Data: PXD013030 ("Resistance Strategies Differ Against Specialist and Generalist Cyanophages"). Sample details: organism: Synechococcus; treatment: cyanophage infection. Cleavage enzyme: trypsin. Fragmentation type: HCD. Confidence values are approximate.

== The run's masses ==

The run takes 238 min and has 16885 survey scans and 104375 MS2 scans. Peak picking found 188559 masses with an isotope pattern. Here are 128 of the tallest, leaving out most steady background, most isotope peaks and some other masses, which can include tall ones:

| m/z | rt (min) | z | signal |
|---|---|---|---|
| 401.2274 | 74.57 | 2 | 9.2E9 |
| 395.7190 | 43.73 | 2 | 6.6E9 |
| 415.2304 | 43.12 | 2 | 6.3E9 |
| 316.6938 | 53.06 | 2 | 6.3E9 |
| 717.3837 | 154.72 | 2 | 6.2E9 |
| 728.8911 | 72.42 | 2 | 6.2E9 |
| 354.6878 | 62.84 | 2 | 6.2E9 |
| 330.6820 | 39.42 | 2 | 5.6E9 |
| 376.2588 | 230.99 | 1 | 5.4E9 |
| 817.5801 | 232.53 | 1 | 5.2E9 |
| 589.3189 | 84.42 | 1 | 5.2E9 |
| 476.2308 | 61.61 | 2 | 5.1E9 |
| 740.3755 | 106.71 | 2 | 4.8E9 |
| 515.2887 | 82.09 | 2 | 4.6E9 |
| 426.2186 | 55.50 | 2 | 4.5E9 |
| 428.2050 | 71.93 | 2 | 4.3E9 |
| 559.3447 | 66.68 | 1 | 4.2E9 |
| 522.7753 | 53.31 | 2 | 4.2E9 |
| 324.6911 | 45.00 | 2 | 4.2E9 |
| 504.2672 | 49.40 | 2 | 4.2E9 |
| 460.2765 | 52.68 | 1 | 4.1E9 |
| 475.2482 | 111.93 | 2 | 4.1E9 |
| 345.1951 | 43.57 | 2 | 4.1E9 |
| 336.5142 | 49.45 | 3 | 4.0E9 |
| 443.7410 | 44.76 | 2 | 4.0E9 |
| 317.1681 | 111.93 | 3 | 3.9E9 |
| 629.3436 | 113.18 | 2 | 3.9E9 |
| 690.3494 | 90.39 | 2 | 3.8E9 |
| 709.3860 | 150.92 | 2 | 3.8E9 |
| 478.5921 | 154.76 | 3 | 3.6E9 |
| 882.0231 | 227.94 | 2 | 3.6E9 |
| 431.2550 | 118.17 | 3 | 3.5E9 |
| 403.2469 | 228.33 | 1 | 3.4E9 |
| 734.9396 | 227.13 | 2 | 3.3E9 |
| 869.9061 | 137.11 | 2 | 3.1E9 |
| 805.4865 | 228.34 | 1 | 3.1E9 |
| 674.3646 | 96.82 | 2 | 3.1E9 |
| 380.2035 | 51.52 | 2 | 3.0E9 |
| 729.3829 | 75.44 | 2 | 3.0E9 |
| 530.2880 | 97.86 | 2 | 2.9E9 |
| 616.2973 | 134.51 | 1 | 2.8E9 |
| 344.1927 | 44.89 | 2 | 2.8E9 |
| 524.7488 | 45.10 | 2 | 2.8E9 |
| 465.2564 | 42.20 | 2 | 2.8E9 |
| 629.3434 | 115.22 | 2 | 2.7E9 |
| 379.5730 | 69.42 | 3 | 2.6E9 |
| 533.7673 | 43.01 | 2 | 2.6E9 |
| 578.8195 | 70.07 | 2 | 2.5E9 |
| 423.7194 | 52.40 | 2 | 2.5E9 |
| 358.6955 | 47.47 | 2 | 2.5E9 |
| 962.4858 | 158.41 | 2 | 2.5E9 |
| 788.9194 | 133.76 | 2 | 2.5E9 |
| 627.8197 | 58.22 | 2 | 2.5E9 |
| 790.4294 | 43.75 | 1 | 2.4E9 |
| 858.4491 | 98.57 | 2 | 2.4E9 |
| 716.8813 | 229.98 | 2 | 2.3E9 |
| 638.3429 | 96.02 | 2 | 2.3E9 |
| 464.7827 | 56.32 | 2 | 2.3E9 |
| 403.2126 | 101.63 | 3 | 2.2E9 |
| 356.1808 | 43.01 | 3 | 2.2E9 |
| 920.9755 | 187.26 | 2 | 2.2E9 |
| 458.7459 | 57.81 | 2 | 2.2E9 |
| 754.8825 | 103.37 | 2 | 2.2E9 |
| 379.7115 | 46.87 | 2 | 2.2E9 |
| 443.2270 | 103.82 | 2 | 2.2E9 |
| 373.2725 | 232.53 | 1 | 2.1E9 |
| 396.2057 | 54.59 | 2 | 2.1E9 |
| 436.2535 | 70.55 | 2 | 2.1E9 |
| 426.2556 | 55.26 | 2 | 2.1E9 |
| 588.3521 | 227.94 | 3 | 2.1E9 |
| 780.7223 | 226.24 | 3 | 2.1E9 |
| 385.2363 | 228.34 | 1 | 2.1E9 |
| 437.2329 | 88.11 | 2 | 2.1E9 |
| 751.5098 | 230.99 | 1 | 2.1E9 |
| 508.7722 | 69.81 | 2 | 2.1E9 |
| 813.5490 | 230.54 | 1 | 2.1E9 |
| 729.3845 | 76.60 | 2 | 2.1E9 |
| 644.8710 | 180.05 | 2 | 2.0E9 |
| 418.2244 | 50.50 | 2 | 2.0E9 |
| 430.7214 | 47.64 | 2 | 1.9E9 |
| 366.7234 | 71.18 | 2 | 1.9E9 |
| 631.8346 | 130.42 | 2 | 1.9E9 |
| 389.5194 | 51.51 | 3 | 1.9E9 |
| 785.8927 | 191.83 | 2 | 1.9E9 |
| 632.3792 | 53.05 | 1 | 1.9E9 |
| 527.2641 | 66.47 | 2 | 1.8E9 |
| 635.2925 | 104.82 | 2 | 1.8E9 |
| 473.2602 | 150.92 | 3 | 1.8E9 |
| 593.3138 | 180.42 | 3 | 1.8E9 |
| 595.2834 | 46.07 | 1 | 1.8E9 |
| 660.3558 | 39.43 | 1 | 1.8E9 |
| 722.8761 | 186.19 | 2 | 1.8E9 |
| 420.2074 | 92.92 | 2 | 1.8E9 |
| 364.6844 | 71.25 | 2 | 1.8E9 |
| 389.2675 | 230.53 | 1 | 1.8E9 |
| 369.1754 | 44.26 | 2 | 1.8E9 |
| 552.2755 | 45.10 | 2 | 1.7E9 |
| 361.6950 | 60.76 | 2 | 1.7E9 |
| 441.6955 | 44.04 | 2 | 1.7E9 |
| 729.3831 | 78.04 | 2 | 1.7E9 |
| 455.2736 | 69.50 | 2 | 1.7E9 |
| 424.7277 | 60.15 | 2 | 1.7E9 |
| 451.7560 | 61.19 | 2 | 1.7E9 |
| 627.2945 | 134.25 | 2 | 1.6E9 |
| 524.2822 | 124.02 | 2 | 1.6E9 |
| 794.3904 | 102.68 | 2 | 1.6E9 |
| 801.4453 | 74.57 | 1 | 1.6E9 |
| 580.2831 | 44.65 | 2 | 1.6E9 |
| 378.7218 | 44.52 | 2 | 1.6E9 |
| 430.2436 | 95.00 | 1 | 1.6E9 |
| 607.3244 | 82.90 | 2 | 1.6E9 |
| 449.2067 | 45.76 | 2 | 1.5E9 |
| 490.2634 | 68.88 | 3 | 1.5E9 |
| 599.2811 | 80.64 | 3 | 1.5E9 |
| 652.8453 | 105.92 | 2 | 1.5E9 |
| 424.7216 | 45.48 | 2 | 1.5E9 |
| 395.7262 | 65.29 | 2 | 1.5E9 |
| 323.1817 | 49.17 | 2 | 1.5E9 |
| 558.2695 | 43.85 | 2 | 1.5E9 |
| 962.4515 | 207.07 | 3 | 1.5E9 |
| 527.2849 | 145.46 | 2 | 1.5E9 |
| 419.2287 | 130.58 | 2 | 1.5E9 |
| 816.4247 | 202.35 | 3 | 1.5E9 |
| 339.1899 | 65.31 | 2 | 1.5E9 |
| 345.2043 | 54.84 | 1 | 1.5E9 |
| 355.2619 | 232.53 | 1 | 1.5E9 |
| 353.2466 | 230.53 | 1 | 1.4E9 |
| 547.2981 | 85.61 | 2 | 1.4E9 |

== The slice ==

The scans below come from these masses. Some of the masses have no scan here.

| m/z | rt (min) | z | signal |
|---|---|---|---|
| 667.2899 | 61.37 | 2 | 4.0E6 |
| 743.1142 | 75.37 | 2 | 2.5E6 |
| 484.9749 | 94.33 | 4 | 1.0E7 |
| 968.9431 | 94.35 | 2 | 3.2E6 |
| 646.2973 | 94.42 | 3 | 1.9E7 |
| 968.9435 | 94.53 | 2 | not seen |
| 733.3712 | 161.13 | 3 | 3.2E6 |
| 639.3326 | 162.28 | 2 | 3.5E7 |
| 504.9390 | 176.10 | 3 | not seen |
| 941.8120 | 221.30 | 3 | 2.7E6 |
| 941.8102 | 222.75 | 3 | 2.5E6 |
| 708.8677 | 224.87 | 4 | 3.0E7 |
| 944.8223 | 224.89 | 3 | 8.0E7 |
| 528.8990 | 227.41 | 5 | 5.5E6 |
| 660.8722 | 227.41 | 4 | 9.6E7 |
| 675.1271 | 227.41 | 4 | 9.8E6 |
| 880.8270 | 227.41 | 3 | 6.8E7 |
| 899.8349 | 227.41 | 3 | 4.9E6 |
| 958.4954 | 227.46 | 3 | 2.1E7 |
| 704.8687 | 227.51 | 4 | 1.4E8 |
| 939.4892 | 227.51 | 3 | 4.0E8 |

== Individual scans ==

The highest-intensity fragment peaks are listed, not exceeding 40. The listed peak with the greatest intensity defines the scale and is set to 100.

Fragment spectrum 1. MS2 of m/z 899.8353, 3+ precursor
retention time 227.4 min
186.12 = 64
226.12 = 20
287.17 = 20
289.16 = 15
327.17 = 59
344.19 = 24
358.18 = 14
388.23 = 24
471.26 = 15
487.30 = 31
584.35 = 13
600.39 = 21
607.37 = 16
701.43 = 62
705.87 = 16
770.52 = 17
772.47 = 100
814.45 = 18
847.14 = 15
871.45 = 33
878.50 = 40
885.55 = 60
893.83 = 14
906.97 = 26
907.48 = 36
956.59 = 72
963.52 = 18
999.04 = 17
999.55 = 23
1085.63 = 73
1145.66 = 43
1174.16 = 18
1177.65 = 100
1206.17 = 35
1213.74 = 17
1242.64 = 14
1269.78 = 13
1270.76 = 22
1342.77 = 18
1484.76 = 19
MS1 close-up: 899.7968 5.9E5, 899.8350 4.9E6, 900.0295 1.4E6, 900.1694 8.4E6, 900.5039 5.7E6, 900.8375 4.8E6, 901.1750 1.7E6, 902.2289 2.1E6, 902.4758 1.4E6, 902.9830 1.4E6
Assigned peaks: [(289.16, "y2 +NR"), (388.23, "y3 +V"), (487.30, "y4 +V"), (600.39, "y5 +L"), (701.43, "y6 +T"), (772.47, "y7 +A"), (885.55, "y8 +L"), (956.59, "y9 +A"), (1085.63, "y10 +E"), (1213.74, "y11 +K"), (607.37, "y11 2+"), (1342.77, "y12 +E"), (1177.65, "y21 2+"), (847.14, "y22 3+ +K[+57.0215]"), (344.19, "b3 +TGK[+57.0215]"), (814.45, "b7"), (1242.64, "b11"), (1484.76, "b13 +IE"), (871.45, "b15 2+ +KE"), (906.97, "b16 2+ +A"), (963.52, "b17 2+ +L"), (999.04, "b18 2+ +A"), (1145.66, "y21-CH4SO 2+"), (327.17, "b3-NH3"), (878.50, "precursor-CH4SO 3+"), (893.83, "precursor-H2O 3+"), (358.18, "int(PLM[+15.9949])"), (471.26, "int(PLM[+15.9949]I)"), (907.48, "b16 2+ isotope"), (999.55, "b18 2+ isotope")]
Best candidate: TGK[+57.0215]PLM[+15.9949]IIAEDIEKEALATLVVNR 50%; or [+57.0215]-TGKPLM[+15.9949]IIAEDIEKEALATLVVNR 25%
The peaks do not settle the modification site.

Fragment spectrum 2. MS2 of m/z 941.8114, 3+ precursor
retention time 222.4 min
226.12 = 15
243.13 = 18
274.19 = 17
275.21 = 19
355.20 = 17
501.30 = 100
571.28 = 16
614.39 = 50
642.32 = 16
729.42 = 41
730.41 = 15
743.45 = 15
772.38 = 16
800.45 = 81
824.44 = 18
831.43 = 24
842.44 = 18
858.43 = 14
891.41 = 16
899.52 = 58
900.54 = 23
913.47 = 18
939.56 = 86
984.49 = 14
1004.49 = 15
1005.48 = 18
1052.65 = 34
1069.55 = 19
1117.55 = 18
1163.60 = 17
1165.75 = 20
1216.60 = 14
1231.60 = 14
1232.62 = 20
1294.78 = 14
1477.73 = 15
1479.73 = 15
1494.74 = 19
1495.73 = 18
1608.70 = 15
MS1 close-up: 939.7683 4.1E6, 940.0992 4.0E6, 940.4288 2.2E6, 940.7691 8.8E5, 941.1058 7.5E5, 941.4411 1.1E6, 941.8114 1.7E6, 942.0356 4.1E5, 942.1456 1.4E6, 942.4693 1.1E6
Assigned peaks: [(275.21, "y2 +KK"), (501.30, "y4 +PE"), (614.39, "y5 +L"), (729.42, "y6 +D"), (800.45, "y7 +A"), (899.52, "y8 +V"), (1163.60, "y10 +C[+47.9847]I"), (1494.74, "y13 +TTE"), (571.28, "b6"), (642.32, "b7 +A"), (842.44, "b9 +SI"), (913.47, "b10 +A"), (1117.55, "b12 +GM[+15.9949]"), (1216.60, "b13 +V"), (1477.73, "y13-NH3"), (824.44, "b9-H2O"), (355.20, "int(PEK)")]
Best candidate: SGLQNAASIAGM[+15.9949]VLTTEC[+47.9847]IVADLPEKK 85%

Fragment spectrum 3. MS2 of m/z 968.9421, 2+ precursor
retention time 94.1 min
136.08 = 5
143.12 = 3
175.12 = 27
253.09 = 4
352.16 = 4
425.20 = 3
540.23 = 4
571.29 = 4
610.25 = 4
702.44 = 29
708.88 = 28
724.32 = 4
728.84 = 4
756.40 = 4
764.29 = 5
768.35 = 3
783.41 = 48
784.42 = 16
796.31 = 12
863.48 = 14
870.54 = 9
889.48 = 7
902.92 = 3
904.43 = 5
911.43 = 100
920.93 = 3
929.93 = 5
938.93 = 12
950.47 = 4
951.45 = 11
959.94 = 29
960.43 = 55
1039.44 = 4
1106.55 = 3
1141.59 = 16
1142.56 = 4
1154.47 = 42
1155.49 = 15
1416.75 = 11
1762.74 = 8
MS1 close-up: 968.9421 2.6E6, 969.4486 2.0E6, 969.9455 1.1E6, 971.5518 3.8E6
Assigned peaks: [(175.12, "y1 +R"), (783.41, "y6"), (1141.59, "y9 +RSD"), (571.29, "y9 2+"), (728.84, "y12 2+ +EAD"), (911.43, "y15 2+ +HVE"), (253.09, "b2 +DH"), (352.16, "b3 +V"), (610.25, "b5 +EE"), (796.31, "b7 +AD"), (1039.44, "b9 +RS"), (1154.47, "b10 +D"), (1762.74, "b15"), (902.92, "y15-NH3 2+"), (959.94, "precursor-H2O 2+"), (960.43, "precursor-NH3 2+"), (136.08, "imm Y")]
Best candidate: DHVEEADRSDQGFYIR 99%

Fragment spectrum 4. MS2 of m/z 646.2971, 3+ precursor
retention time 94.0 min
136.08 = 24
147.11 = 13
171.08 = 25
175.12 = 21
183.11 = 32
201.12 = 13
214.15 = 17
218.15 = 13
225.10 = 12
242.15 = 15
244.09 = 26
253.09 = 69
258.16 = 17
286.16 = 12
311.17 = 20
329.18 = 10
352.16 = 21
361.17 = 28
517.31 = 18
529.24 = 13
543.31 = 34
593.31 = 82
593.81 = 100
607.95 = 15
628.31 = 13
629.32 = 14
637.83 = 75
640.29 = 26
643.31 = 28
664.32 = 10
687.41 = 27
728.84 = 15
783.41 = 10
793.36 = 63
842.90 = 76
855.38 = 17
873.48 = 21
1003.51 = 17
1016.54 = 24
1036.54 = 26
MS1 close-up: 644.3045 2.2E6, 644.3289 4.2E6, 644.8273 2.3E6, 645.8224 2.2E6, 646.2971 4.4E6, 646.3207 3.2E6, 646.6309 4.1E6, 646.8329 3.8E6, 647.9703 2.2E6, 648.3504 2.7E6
The same neutral mass as scan 3, in a different charge state and at about the same time. The peaks in common include that scan's b2, b3, y1, y6 and y12 2+.
Assigned peaks: [(175.12, "y1 +R"), (783.41, "y6"), (664.32, "y11 2+"), (728.84, "y12 2+ +E"), (793.36, "y13 2+ +E"), (842.90, "y14 2+ +V"), (607.95, "y15 3+ +H"), (253.09, "b2 +DH"), (352.16, "b3 +V"), (225.10, "a2"), (640.29, "precursor-H2O 3+"), (136.08, "imm Y")]
Best candidate: DHVEEADRSDQGFYIR 90%

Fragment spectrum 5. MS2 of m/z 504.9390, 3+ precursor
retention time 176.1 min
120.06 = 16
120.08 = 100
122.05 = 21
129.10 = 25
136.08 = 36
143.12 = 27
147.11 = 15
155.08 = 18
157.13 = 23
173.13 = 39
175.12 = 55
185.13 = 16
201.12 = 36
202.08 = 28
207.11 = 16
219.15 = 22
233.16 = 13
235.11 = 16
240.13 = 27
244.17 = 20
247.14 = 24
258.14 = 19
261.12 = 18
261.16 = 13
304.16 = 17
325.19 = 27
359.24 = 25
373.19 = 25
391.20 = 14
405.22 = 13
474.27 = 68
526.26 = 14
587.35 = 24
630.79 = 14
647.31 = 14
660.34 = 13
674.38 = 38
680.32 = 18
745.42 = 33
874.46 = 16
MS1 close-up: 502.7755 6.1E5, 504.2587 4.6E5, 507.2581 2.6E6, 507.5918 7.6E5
Assigned peaks: [(175.12, "y1 +R"), (359.24, "y3 +IA"), (474.27, "y4 +D"), (587.35, "y5 +I"), (674.38, "y6 +S"), (745.42, "y7 +A"), (874.46, "y8 +E"), (202.08, "b2 +SN"), (526.26, "b6"), (325.19, "int(PGGL)")]
Best candidate: SNPGGLLEASIDIAR 99%

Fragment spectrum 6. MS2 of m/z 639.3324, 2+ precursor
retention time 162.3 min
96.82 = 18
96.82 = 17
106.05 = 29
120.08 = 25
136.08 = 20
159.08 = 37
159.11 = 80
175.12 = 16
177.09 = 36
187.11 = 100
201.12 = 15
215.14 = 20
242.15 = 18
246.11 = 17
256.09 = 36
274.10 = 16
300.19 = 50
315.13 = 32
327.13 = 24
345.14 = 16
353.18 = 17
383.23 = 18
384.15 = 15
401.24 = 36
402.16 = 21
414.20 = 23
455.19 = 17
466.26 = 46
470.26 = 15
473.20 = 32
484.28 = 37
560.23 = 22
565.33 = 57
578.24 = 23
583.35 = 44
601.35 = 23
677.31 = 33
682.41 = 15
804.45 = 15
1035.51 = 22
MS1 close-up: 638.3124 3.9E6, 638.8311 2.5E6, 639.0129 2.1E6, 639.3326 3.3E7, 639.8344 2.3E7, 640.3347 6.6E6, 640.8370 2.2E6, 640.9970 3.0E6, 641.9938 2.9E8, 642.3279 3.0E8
Assigned peaks: [(106.05, "y1 +S"), (177.09, "y2 +A"), (578.24, "y7"), (677.31, "y8 +V"), (187.11, "b2 +SV"), (300.19, "b3 +I"), (401.24, "b4 +T"), (601.35, "b6 +TV"), (159.08, "y2-H2O"), (246.11, "y3-H2O"), (560.23, "y7-H2O"), (383.23, "b4-H2O"), (484.28, "b5-H2O"), (682.41, "b7-H2O"), (159.11, "a2"), (201.12, "int(TV)"), (215.14, "int(IT)"), (256.09, "int(ADS-H2O)"), (274.10, "int(ADS)"), (315.13, "int(GAAD)"), (345.14, "int(AADS)")]
Best candidate: SVITTVVGAADSAS 99%

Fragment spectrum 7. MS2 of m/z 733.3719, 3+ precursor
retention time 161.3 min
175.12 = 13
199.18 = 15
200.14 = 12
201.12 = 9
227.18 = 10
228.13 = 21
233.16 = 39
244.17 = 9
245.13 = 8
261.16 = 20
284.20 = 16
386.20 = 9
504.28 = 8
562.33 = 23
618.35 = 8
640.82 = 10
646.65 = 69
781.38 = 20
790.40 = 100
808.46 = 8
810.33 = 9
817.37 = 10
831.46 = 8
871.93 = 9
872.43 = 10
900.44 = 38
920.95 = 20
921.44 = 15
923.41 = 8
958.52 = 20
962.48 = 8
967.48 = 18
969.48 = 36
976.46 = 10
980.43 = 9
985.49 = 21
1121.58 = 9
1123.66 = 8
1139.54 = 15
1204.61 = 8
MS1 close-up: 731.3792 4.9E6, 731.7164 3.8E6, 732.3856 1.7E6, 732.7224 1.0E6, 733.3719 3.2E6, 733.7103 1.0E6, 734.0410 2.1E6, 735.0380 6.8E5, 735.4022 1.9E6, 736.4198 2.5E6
Assigned peaks: [(958.52, "y9"), (1121.58, "y10 +Y"), (920.95, "y17 2+"), (969.48, "y18 2+ +P"), (646.65, "y18 3+"), (261.16, "b2 +IF"), (817.37, "b8"), (233.16, "a2")]
Best candidate: IFPGGDTEFLYPKDGVVSEK 90%

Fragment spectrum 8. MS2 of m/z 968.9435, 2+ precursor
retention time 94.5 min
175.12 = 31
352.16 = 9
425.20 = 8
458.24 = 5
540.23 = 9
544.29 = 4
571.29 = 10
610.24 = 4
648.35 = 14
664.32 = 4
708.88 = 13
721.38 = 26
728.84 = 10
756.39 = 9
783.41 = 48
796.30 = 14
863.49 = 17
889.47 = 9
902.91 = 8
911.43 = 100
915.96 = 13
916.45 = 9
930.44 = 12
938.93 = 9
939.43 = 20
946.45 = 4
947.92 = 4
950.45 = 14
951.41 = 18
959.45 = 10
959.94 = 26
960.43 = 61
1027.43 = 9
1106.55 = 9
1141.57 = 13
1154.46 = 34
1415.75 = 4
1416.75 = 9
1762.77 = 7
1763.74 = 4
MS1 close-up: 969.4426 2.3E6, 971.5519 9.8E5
Same precursor as scan 3 and at about the same time. Recurring here: scan 3's b10, b15, y1, y6, y9, y9 2+, y12 2+ and y15 2+.
Assigned peaks: [(175.12, "y1 +R"), (783.41, "y6"), (1141.57, "y9 +RSD"), (571.29, "y9 2+"), (664.32, "y11 2+ +AD"), (728.84, "y12 2+ +E"), (911.43, "y15 2+ +HVE"), (352.16, "b3 +DHV"), (610.24, "b5 +EE"), (796.30, "b7 +AD"), (1154.46, "b10 +RSD"), (1762.77, "b15"), (902.91, "y15-NH3 2+"), (959.94, "precursor-H2O 2+"), (960.43, "precursor-NH3 2+")]
Best candidate: DHVEEADRSDQGFYIR 90%

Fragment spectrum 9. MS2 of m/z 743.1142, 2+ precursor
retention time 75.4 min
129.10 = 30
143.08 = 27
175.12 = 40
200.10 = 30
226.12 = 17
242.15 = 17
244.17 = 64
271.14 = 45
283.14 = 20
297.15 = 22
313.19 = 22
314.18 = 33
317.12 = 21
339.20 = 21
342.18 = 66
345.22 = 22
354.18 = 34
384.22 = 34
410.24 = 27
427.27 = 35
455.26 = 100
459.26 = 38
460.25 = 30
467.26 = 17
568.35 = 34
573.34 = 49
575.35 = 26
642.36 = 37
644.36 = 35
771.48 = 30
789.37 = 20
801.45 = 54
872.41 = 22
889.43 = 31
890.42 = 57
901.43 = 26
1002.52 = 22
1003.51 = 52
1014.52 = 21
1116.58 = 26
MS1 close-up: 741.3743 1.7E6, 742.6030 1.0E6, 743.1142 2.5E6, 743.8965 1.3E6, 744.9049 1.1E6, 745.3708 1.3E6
Assigned peaks: no assignments
Best candidate: unassigned

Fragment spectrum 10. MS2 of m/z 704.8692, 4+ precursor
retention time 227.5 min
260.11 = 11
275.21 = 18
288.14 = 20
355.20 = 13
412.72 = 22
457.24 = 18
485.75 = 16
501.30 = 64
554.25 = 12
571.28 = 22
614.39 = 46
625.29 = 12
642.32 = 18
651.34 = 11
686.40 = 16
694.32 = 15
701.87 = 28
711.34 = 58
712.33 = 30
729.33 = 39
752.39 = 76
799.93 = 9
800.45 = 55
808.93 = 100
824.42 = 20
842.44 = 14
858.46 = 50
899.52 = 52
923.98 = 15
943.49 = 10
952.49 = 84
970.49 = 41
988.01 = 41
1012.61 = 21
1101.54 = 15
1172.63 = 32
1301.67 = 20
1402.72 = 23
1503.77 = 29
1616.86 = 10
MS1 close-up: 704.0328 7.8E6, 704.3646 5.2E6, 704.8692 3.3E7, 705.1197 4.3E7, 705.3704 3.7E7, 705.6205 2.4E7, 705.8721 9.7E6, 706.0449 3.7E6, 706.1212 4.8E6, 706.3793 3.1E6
Against scan 2, the neutral mass is about 6.96 Da lighter. Shared peaks include that scan's b6, b7, b9, y2, y4, y5, y7 and y8.
Assigned peaks: [(275.21, "y2 +KK"), (501.30, "y4 +PE"), (614.39, "y5 +L"), (800.45, "y7 +AD"), (899.52, "y8 +V"), (1012.61, "y9 +I"), (1172.63, "y10 +C[+57.0215]"), (1301.67, "y11 +E"), (651.34, "y11 2+"), (1402.72, "y12 +T"), (701.87, "y12 2+"), (1503.77, "y13 +T"), (752.39, "y13 2+"), (1616.86, "y14 +L"), (808.93, "y14 2+"), (858.46, "y15 2+ +V"), (923.98, "y16 2+ +M"), (952.49, "y17 2+ +G"), (988.01, "y18 2+ +A"), (571.28, "b6"), (642.32, "b7 +A"), (842.44, "b9 +SI"), (970.49, "b11 +AG"), (1101.54, "b12 +M"), (799.93, "y14-H2O 2+"), (943.49, "y17-H2O 2+"), (554.25, "b6-NH3"), (625.29, "b7-NH3"), (711.34, "b8-H2O"), (824.42, "b9-H2O"), (260.11, "int(AGM)"), (288.14, "int(GMV)"), (355.20, "int(PEK)")]
Best candidate: SGLQNAASIAGMVLTTEC[+57.0215]IVADLPEKK 99%

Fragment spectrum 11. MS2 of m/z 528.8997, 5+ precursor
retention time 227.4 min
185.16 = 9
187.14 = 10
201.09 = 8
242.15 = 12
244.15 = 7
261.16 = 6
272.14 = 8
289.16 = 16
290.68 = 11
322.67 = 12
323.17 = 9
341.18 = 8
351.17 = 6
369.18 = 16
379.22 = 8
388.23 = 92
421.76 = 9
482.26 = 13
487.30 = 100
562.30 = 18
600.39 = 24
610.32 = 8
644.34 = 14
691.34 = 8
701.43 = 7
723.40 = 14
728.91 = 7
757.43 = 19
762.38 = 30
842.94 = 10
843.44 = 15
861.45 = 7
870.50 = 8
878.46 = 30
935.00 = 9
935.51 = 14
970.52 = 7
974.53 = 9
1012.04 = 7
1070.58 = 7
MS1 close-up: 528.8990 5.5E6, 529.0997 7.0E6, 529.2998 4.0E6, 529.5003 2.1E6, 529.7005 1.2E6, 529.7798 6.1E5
Assigned peaks: [(289.16, "y2 +NR"), (388.23, "y3 +V"), (487.30, "y4 +V"), (244.15, "y4 2+"), (600.39, "y5 +L"), (701.43, "y6 +T"), (644.34, "b6"), (322.67, "b6 2+"), (757.43, "b7 +I"), (379.22, "b7 2+"), (870.50, "b8 +I"), (842.94, "b15 2+"), (562.30, "b15 3+"), (878.46, "b16 2+ +A"), (935.00, "b17 2+ +L"), (970.52, "b18 2+ +A"), (272.14, "y2-NH3"), (1012.04, "b19-H2O 2+"), (201.09, "int(AE)"), (843.44, "b15 2+ isotope"), (935.51, "b17 2+ isotope")]
Best candidate: TGKPLM[+15.9949]IIAEDIEKEALATLVVNR 99%

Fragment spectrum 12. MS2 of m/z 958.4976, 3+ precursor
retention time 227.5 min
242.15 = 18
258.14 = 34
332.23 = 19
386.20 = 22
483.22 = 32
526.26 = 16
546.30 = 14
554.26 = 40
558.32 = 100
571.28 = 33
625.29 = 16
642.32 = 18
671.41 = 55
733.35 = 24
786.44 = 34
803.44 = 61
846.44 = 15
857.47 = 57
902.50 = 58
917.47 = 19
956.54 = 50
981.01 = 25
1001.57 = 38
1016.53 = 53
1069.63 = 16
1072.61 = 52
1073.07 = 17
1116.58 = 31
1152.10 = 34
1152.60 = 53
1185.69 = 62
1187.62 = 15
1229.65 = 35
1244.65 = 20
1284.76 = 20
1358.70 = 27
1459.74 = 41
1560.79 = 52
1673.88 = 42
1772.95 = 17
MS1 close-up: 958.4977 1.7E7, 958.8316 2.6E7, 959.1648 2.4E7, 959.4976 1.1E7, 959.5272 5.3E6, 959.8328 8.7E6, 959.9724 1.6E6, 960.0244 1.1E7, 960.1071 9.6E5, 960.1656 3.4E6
Against scan 10, the neutral mass is about 57.02 Da heavier. Shared peaks include that scan's b6 and b7. Moved by the same mass: that scan's y2 to 332.23, y4 to 558.32, y5 to 671.41, y7 to 857.47, y8 to 956.54.
Assigned peaks: [(332.23, "y2 +K[+57.0215]K"), (558.32, "y4 +PE"), (671.41, "y5 +L"), (786.44, "y6 +D"), (857.47, "y7 +A"), (956.54, "y8 +V"), (1069.63, "y9 +I"), (1229.65, "y10 +C[+57.0215]"), (1358.70, "y11 +E"), (1459.74, "y12 +T"), (1560.79, "y13 +T"), (1673.88, "y14 +L"), (1772.95, "y15 +V"), (981.01, "y17 2+ +GM"), (1016.53, "y18 2+ +A"), (1073.07, "y19 2+ +I"), (1116.58, "y20 2+ +S"), (1152.10, "y21 2+ +A"), (1187.62, "y22 2+ +A"), (1244.65, "y23 2+ +N"), (258.14, "b3 +SGL"), (386.20, "b4 +Q"), (571.28, "b6 +NA"), (642.32, "b7 +A"), (483.22, "b5-NH3"), (554.26, "b6-NH3"), (625.29, "b7-NH3"), (242.15, "int(LQ)"), (1152.60, "y21 2+ isotope")]
Best candidate: SGLQNAASIAGMVLTTEC[+57.0215]IVADLPEK[+57.0215]K 70%; or SGLQNAASIAGMVLTTEC[+57.0215]IVADLPEKK[+57.0215] 5%
The peaks do not settle the modification site.

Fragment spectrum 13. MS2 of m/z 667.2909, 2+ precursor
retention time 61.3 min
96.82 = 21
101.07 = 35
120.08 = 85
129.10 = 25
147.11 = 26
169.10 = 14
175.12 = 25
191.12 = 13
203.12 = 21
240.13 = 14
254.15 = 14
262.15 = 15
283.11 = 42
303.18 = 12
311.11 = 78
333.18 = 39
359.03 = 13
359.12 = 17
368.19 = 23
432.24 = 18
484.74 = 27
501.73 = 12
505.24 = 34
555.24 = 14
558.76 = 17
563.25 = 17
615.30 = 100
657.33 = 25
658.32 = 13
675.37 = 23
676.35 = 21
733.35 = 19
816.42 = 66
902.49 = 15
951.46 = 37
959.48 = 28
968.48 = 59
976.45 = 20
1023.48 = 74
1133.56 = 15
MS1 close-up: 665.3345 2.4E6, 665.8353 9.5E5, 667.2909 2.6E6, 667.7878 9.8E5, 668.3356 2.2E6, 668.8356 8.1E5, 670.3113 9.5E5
Assigned peaks: [(147.11, "y1 +K"), (333.18, "y3 +GE"), (432.24, "y4 +V"), (675.37, "y7 +GSV"), (1023.48, "y11"), (311.11, "b2 +FM[+31.9898]"), (129.10, "y1-H2O"), (959.48, "y11-CH4SO"), (283.11, "a2"), (120.08, "imm F")]
Best candidate: FM[+31.9898]GGSM[+15.9949]GSVVGEK 40%

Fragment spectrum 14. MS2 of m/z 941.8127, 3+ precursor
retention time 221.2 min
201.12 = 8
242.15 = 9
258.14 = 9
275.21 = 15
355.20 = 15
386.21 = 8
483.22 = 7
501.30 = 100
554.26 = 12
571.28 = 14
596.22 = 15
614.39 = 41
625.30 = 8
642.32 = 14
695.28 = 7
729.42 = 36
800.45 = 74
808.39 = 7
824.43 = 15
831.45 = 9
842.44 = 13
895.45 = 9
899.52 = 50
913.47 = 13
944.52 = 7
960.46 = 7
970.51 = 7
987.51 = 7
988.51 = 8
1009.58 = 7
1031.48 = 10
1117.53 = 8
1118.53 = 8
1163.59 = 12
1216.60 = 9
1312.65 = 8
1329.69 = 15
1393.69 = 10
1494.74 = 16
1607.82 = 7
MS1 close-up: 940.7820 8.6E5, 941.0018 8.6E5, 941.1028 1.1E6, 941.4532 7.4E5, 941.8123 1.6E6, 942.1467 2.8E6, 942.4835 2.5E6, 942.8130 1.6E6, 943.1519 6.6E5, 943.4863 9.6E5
The same precursor as scan 2. Recurring here: that scan's y2, y4, y5, y6, y7, y8, y10 and y13.
Assigned peaks: [(275.21, "y2 +KK"), (501.30, "y4 +PE"), (614.39, "y5 +L"), (729.42, "y6 +D"), (800.45, "y7 +A"), (899.52, "y8 +V"), (1163.59, "y10 +C[+47.9847]I"), (1393.69, "y12 +TE"), (1494.74, "y13 +T"), (1607.82, "y14 +L"), (258.14, "b3 +SGL"), (386.21, "b4 +Q"), (571.28, "b6 +NA"), (642.32, "b7 +A"), (842.44, "b9 +SI"), (913.47, "b10 +A"), (1117.53, "b12 +GM[+15.9949]"), (1216.60, "b13 +V"), (1329.69, "b14 +L"), (242.15, "y4-H2O 2+"), (483.22, "b5-NH3"), (554.26, "b6-NH3"), (625.30, "b7-NH3"), (824.43, "b9-H2O"), (1312.65, "b14-NH3"), (201.12, "int(SI)"), (355.20, "int(PEK)"), (1118.53, "b12 isotope")]
Best candidate: SGLQNAASIAGM[+15.9949]VLTTEC[+47.9847]IVADLPEKK 85%

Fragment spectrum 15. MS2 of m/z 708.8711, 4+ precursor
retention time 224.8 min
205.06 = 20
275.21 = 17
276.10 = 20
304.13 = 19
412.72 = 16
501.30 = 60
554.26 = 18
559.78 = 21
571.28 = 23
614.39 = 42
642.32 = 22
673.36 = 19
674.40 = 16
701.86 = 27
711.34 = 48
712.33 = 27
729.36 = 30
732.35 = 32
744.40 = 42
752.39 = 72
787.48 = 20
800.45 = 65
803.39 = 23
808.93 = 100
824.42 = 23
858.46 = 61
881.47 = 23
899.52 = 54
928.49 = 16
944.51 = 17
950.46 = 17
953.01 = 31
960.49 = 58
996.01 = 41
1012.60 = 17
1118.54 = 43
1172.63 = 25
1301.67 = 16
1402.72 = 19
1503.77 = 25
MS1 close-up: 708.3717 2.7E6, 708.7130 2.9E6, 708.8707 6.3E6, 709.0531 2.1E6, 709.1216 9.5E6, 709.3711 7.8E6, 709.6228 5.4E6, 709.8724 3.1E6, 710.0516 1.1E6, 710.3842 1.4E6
Against scan 14, the neutral mass is about 9.04 Da heavier. Recurring here: scan 14's b6, b7, y2, y4, y5, y7 and y8. Shifted by that mass: that scan's y10 to 1172.63, y12 to 1402.72, y13 to 1503.77.
Assigned peaks: [(275.21, "y2 +KK"), (501.30, "y4 +PE"), (614.39, "y5 +L"), (800.45, "y7 +AD"), (899.52, "y8 +V"), (1012.60, "y9 +I"), (1172.63, "y10 +C[+57.0215]"), (1301.67, "y11 +E"), (1402.72, "y12 +T"), (701.86, "y12 2+"), (1503.77, "y13 +T"), (752.39, "y13 2+"), (808.93, "y14 2+ +L"), (858.46, "y15 2+ +V"), (960.49, "y17 2+ +GM[+15.9949]"), (996.01, "y18 2+ +A"), (571.28, "b6"), (642.32, "b7 +A"), (729.36, "b8 +S"), (928.49, "y17-CH4SO 2+"), (554.26, "b6-NH3"), (711.34, "b8-H2O"), (824.42, "b9-H2O"), (205.06, "int(GM[+15.9949])"), (276.10, "int(AGM[+15.9949])"), (304.13, "int(GM[+15.9949]V)")]
Best candidate: SGLQNAASIAGM[+15.9949]VLTTEC[+57.0215]IVADLPEKK 90%
Likely co-fragmented peptide: SMPNLLHVLPAFADEAELR (3+), giving y6 732.35, y7 803.39, y8 950.46, y10 1118.54

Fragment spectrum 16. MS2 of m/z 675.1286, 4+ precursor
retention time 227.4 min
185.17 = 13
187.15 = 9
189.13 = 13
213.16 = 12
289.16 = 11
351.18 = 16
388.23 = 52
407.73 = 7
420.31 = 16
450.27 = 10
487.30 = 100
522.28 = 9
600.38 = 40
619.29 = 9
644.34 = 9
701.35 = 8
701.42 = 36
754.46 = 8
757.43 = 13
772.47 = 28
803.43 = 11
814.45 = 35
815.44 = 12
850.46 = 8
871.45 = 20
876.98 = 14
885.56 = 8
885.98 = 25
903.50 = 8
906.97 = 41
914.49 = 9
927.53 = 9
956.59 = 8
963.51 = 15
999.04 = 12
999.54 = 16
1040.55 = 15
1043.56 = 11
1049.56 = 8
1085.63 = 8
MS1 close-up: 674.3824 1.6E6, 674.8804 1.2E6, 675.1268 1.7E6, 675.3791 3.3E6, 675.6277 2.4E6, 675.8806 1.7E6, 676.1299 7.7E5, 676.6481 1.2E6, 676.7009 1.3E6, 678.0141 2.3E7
Assigned peaks: [(289.16, "y2 +NR"), (388.23, "y3 +V"), (487.30, "y4 +V"), (600.38, "y5 +L"), (772.47, "y7 +AT"), (885.56, "y8 +L"), (956.59, "y9 +A"), (1085.63, "y10 +E"), (850.46, "y15 2+"), (885.98, "y16 2+ +A"), (351.18, "b6 2+"), (814.45, "b7 +I"), (407.73, "b7 2+"), (927.53, "b8 +I"), (871.45, "b15 2+"), (906.97, "b16 2+ +A"), (963.51, "b17 2+ +L"), (999.04, "b18 2+ +A"), (1049.56, "b19 2+ +T"), (754.46, "y7-H2O"), (876.98, "y16-H2O 2+"), (1040.55, "b19-H2O 2+"), (213.16, "int(LV)"), (999.54, "b18 2+ isotope")]
Best candidate: TGK[+57.0215]PLM[+15.9949]IIAEDIEKEALATLVVNR 40%; or [+57.0215]-TGKPLM[+15.9949]IIAEDIEKEALATLVVNR 15%
The peaks do not settle the modification site.

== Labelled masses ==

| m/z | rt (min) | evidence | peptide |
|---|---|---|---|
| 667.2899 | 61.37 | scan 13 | FM[+31.9898]GGSM[+15.9949]GSVVGEK (only a guess) |
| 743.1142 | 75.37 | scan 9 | unknown |
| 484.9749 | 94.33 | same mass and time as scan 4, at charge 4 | DHVEEADRSDQGFYIR |
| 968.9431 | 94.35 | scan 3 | DHVEEADRSDQGFYIR |
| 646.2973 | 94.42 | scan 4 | DHVEEADRSDQGFYIR |
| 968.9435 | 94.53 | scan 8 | DHVEEADRSDQGFYIR |
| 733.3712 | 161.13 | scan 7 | IFPGGDTEFLYPKDGVVSEK |
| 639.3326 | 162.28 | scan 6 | SVITTVVGAADSAS |
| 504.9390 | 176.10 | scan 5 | SNPGGLLEASIDIAR |
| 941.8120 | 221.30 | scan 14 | SGLQNAASIAGM[+15.9949]VLTTEC[+47.9847]IVADLPEKK |
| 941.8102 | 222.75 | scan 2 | SGLQNAASIAGM[+15.9949]VLTTEC[+47.9847]IVADLPEKK |
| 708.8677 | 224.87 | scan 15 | SGLQNAASIAGM[+15.9949]VLTTEC[+57.0215]IVADLPEKK |
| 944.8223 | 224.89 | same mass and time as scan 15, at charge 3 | SGLQNAASIAGM[+15.9949]VLTTEC[+57.0215]IVADLPEKK |
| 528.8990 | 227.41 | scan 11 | TGKPLM[+15.9949]IIAEDIEKEALATLVVNR |
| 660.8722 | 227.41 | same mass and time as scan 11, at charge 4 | TGKPLM[+15.9949]IIAEDIEKEALATLVVNR |
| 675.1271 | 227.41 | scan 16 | TGK[+57.0215]PLM[+15.9949]IIAEDIEKEALATLVVNR (only a guess) |
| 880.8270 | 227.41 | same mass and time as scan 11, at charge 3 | TGKPLM[+15.9949]IIAEDIEKEALATLVVNR |
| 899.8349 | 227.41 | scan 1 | TGK[+57.0215]PLM[+15.9949]IIAEDIEKEALATLVVNR (only a guess) |
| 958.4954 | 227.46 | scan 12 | SGLQNAASIAGMVLTTEC[+57.0215]IVADLPEK[+57.0215]K (uncertain) |
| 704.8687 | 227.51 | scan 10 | SGLQNAASIAGMVLTTEC[+57.0215]IVADLPEKK |
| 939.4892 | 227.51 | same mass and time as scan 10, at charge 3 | SGLQNAASIAGMVLTTEC[+57.0215]IVADLPEKK |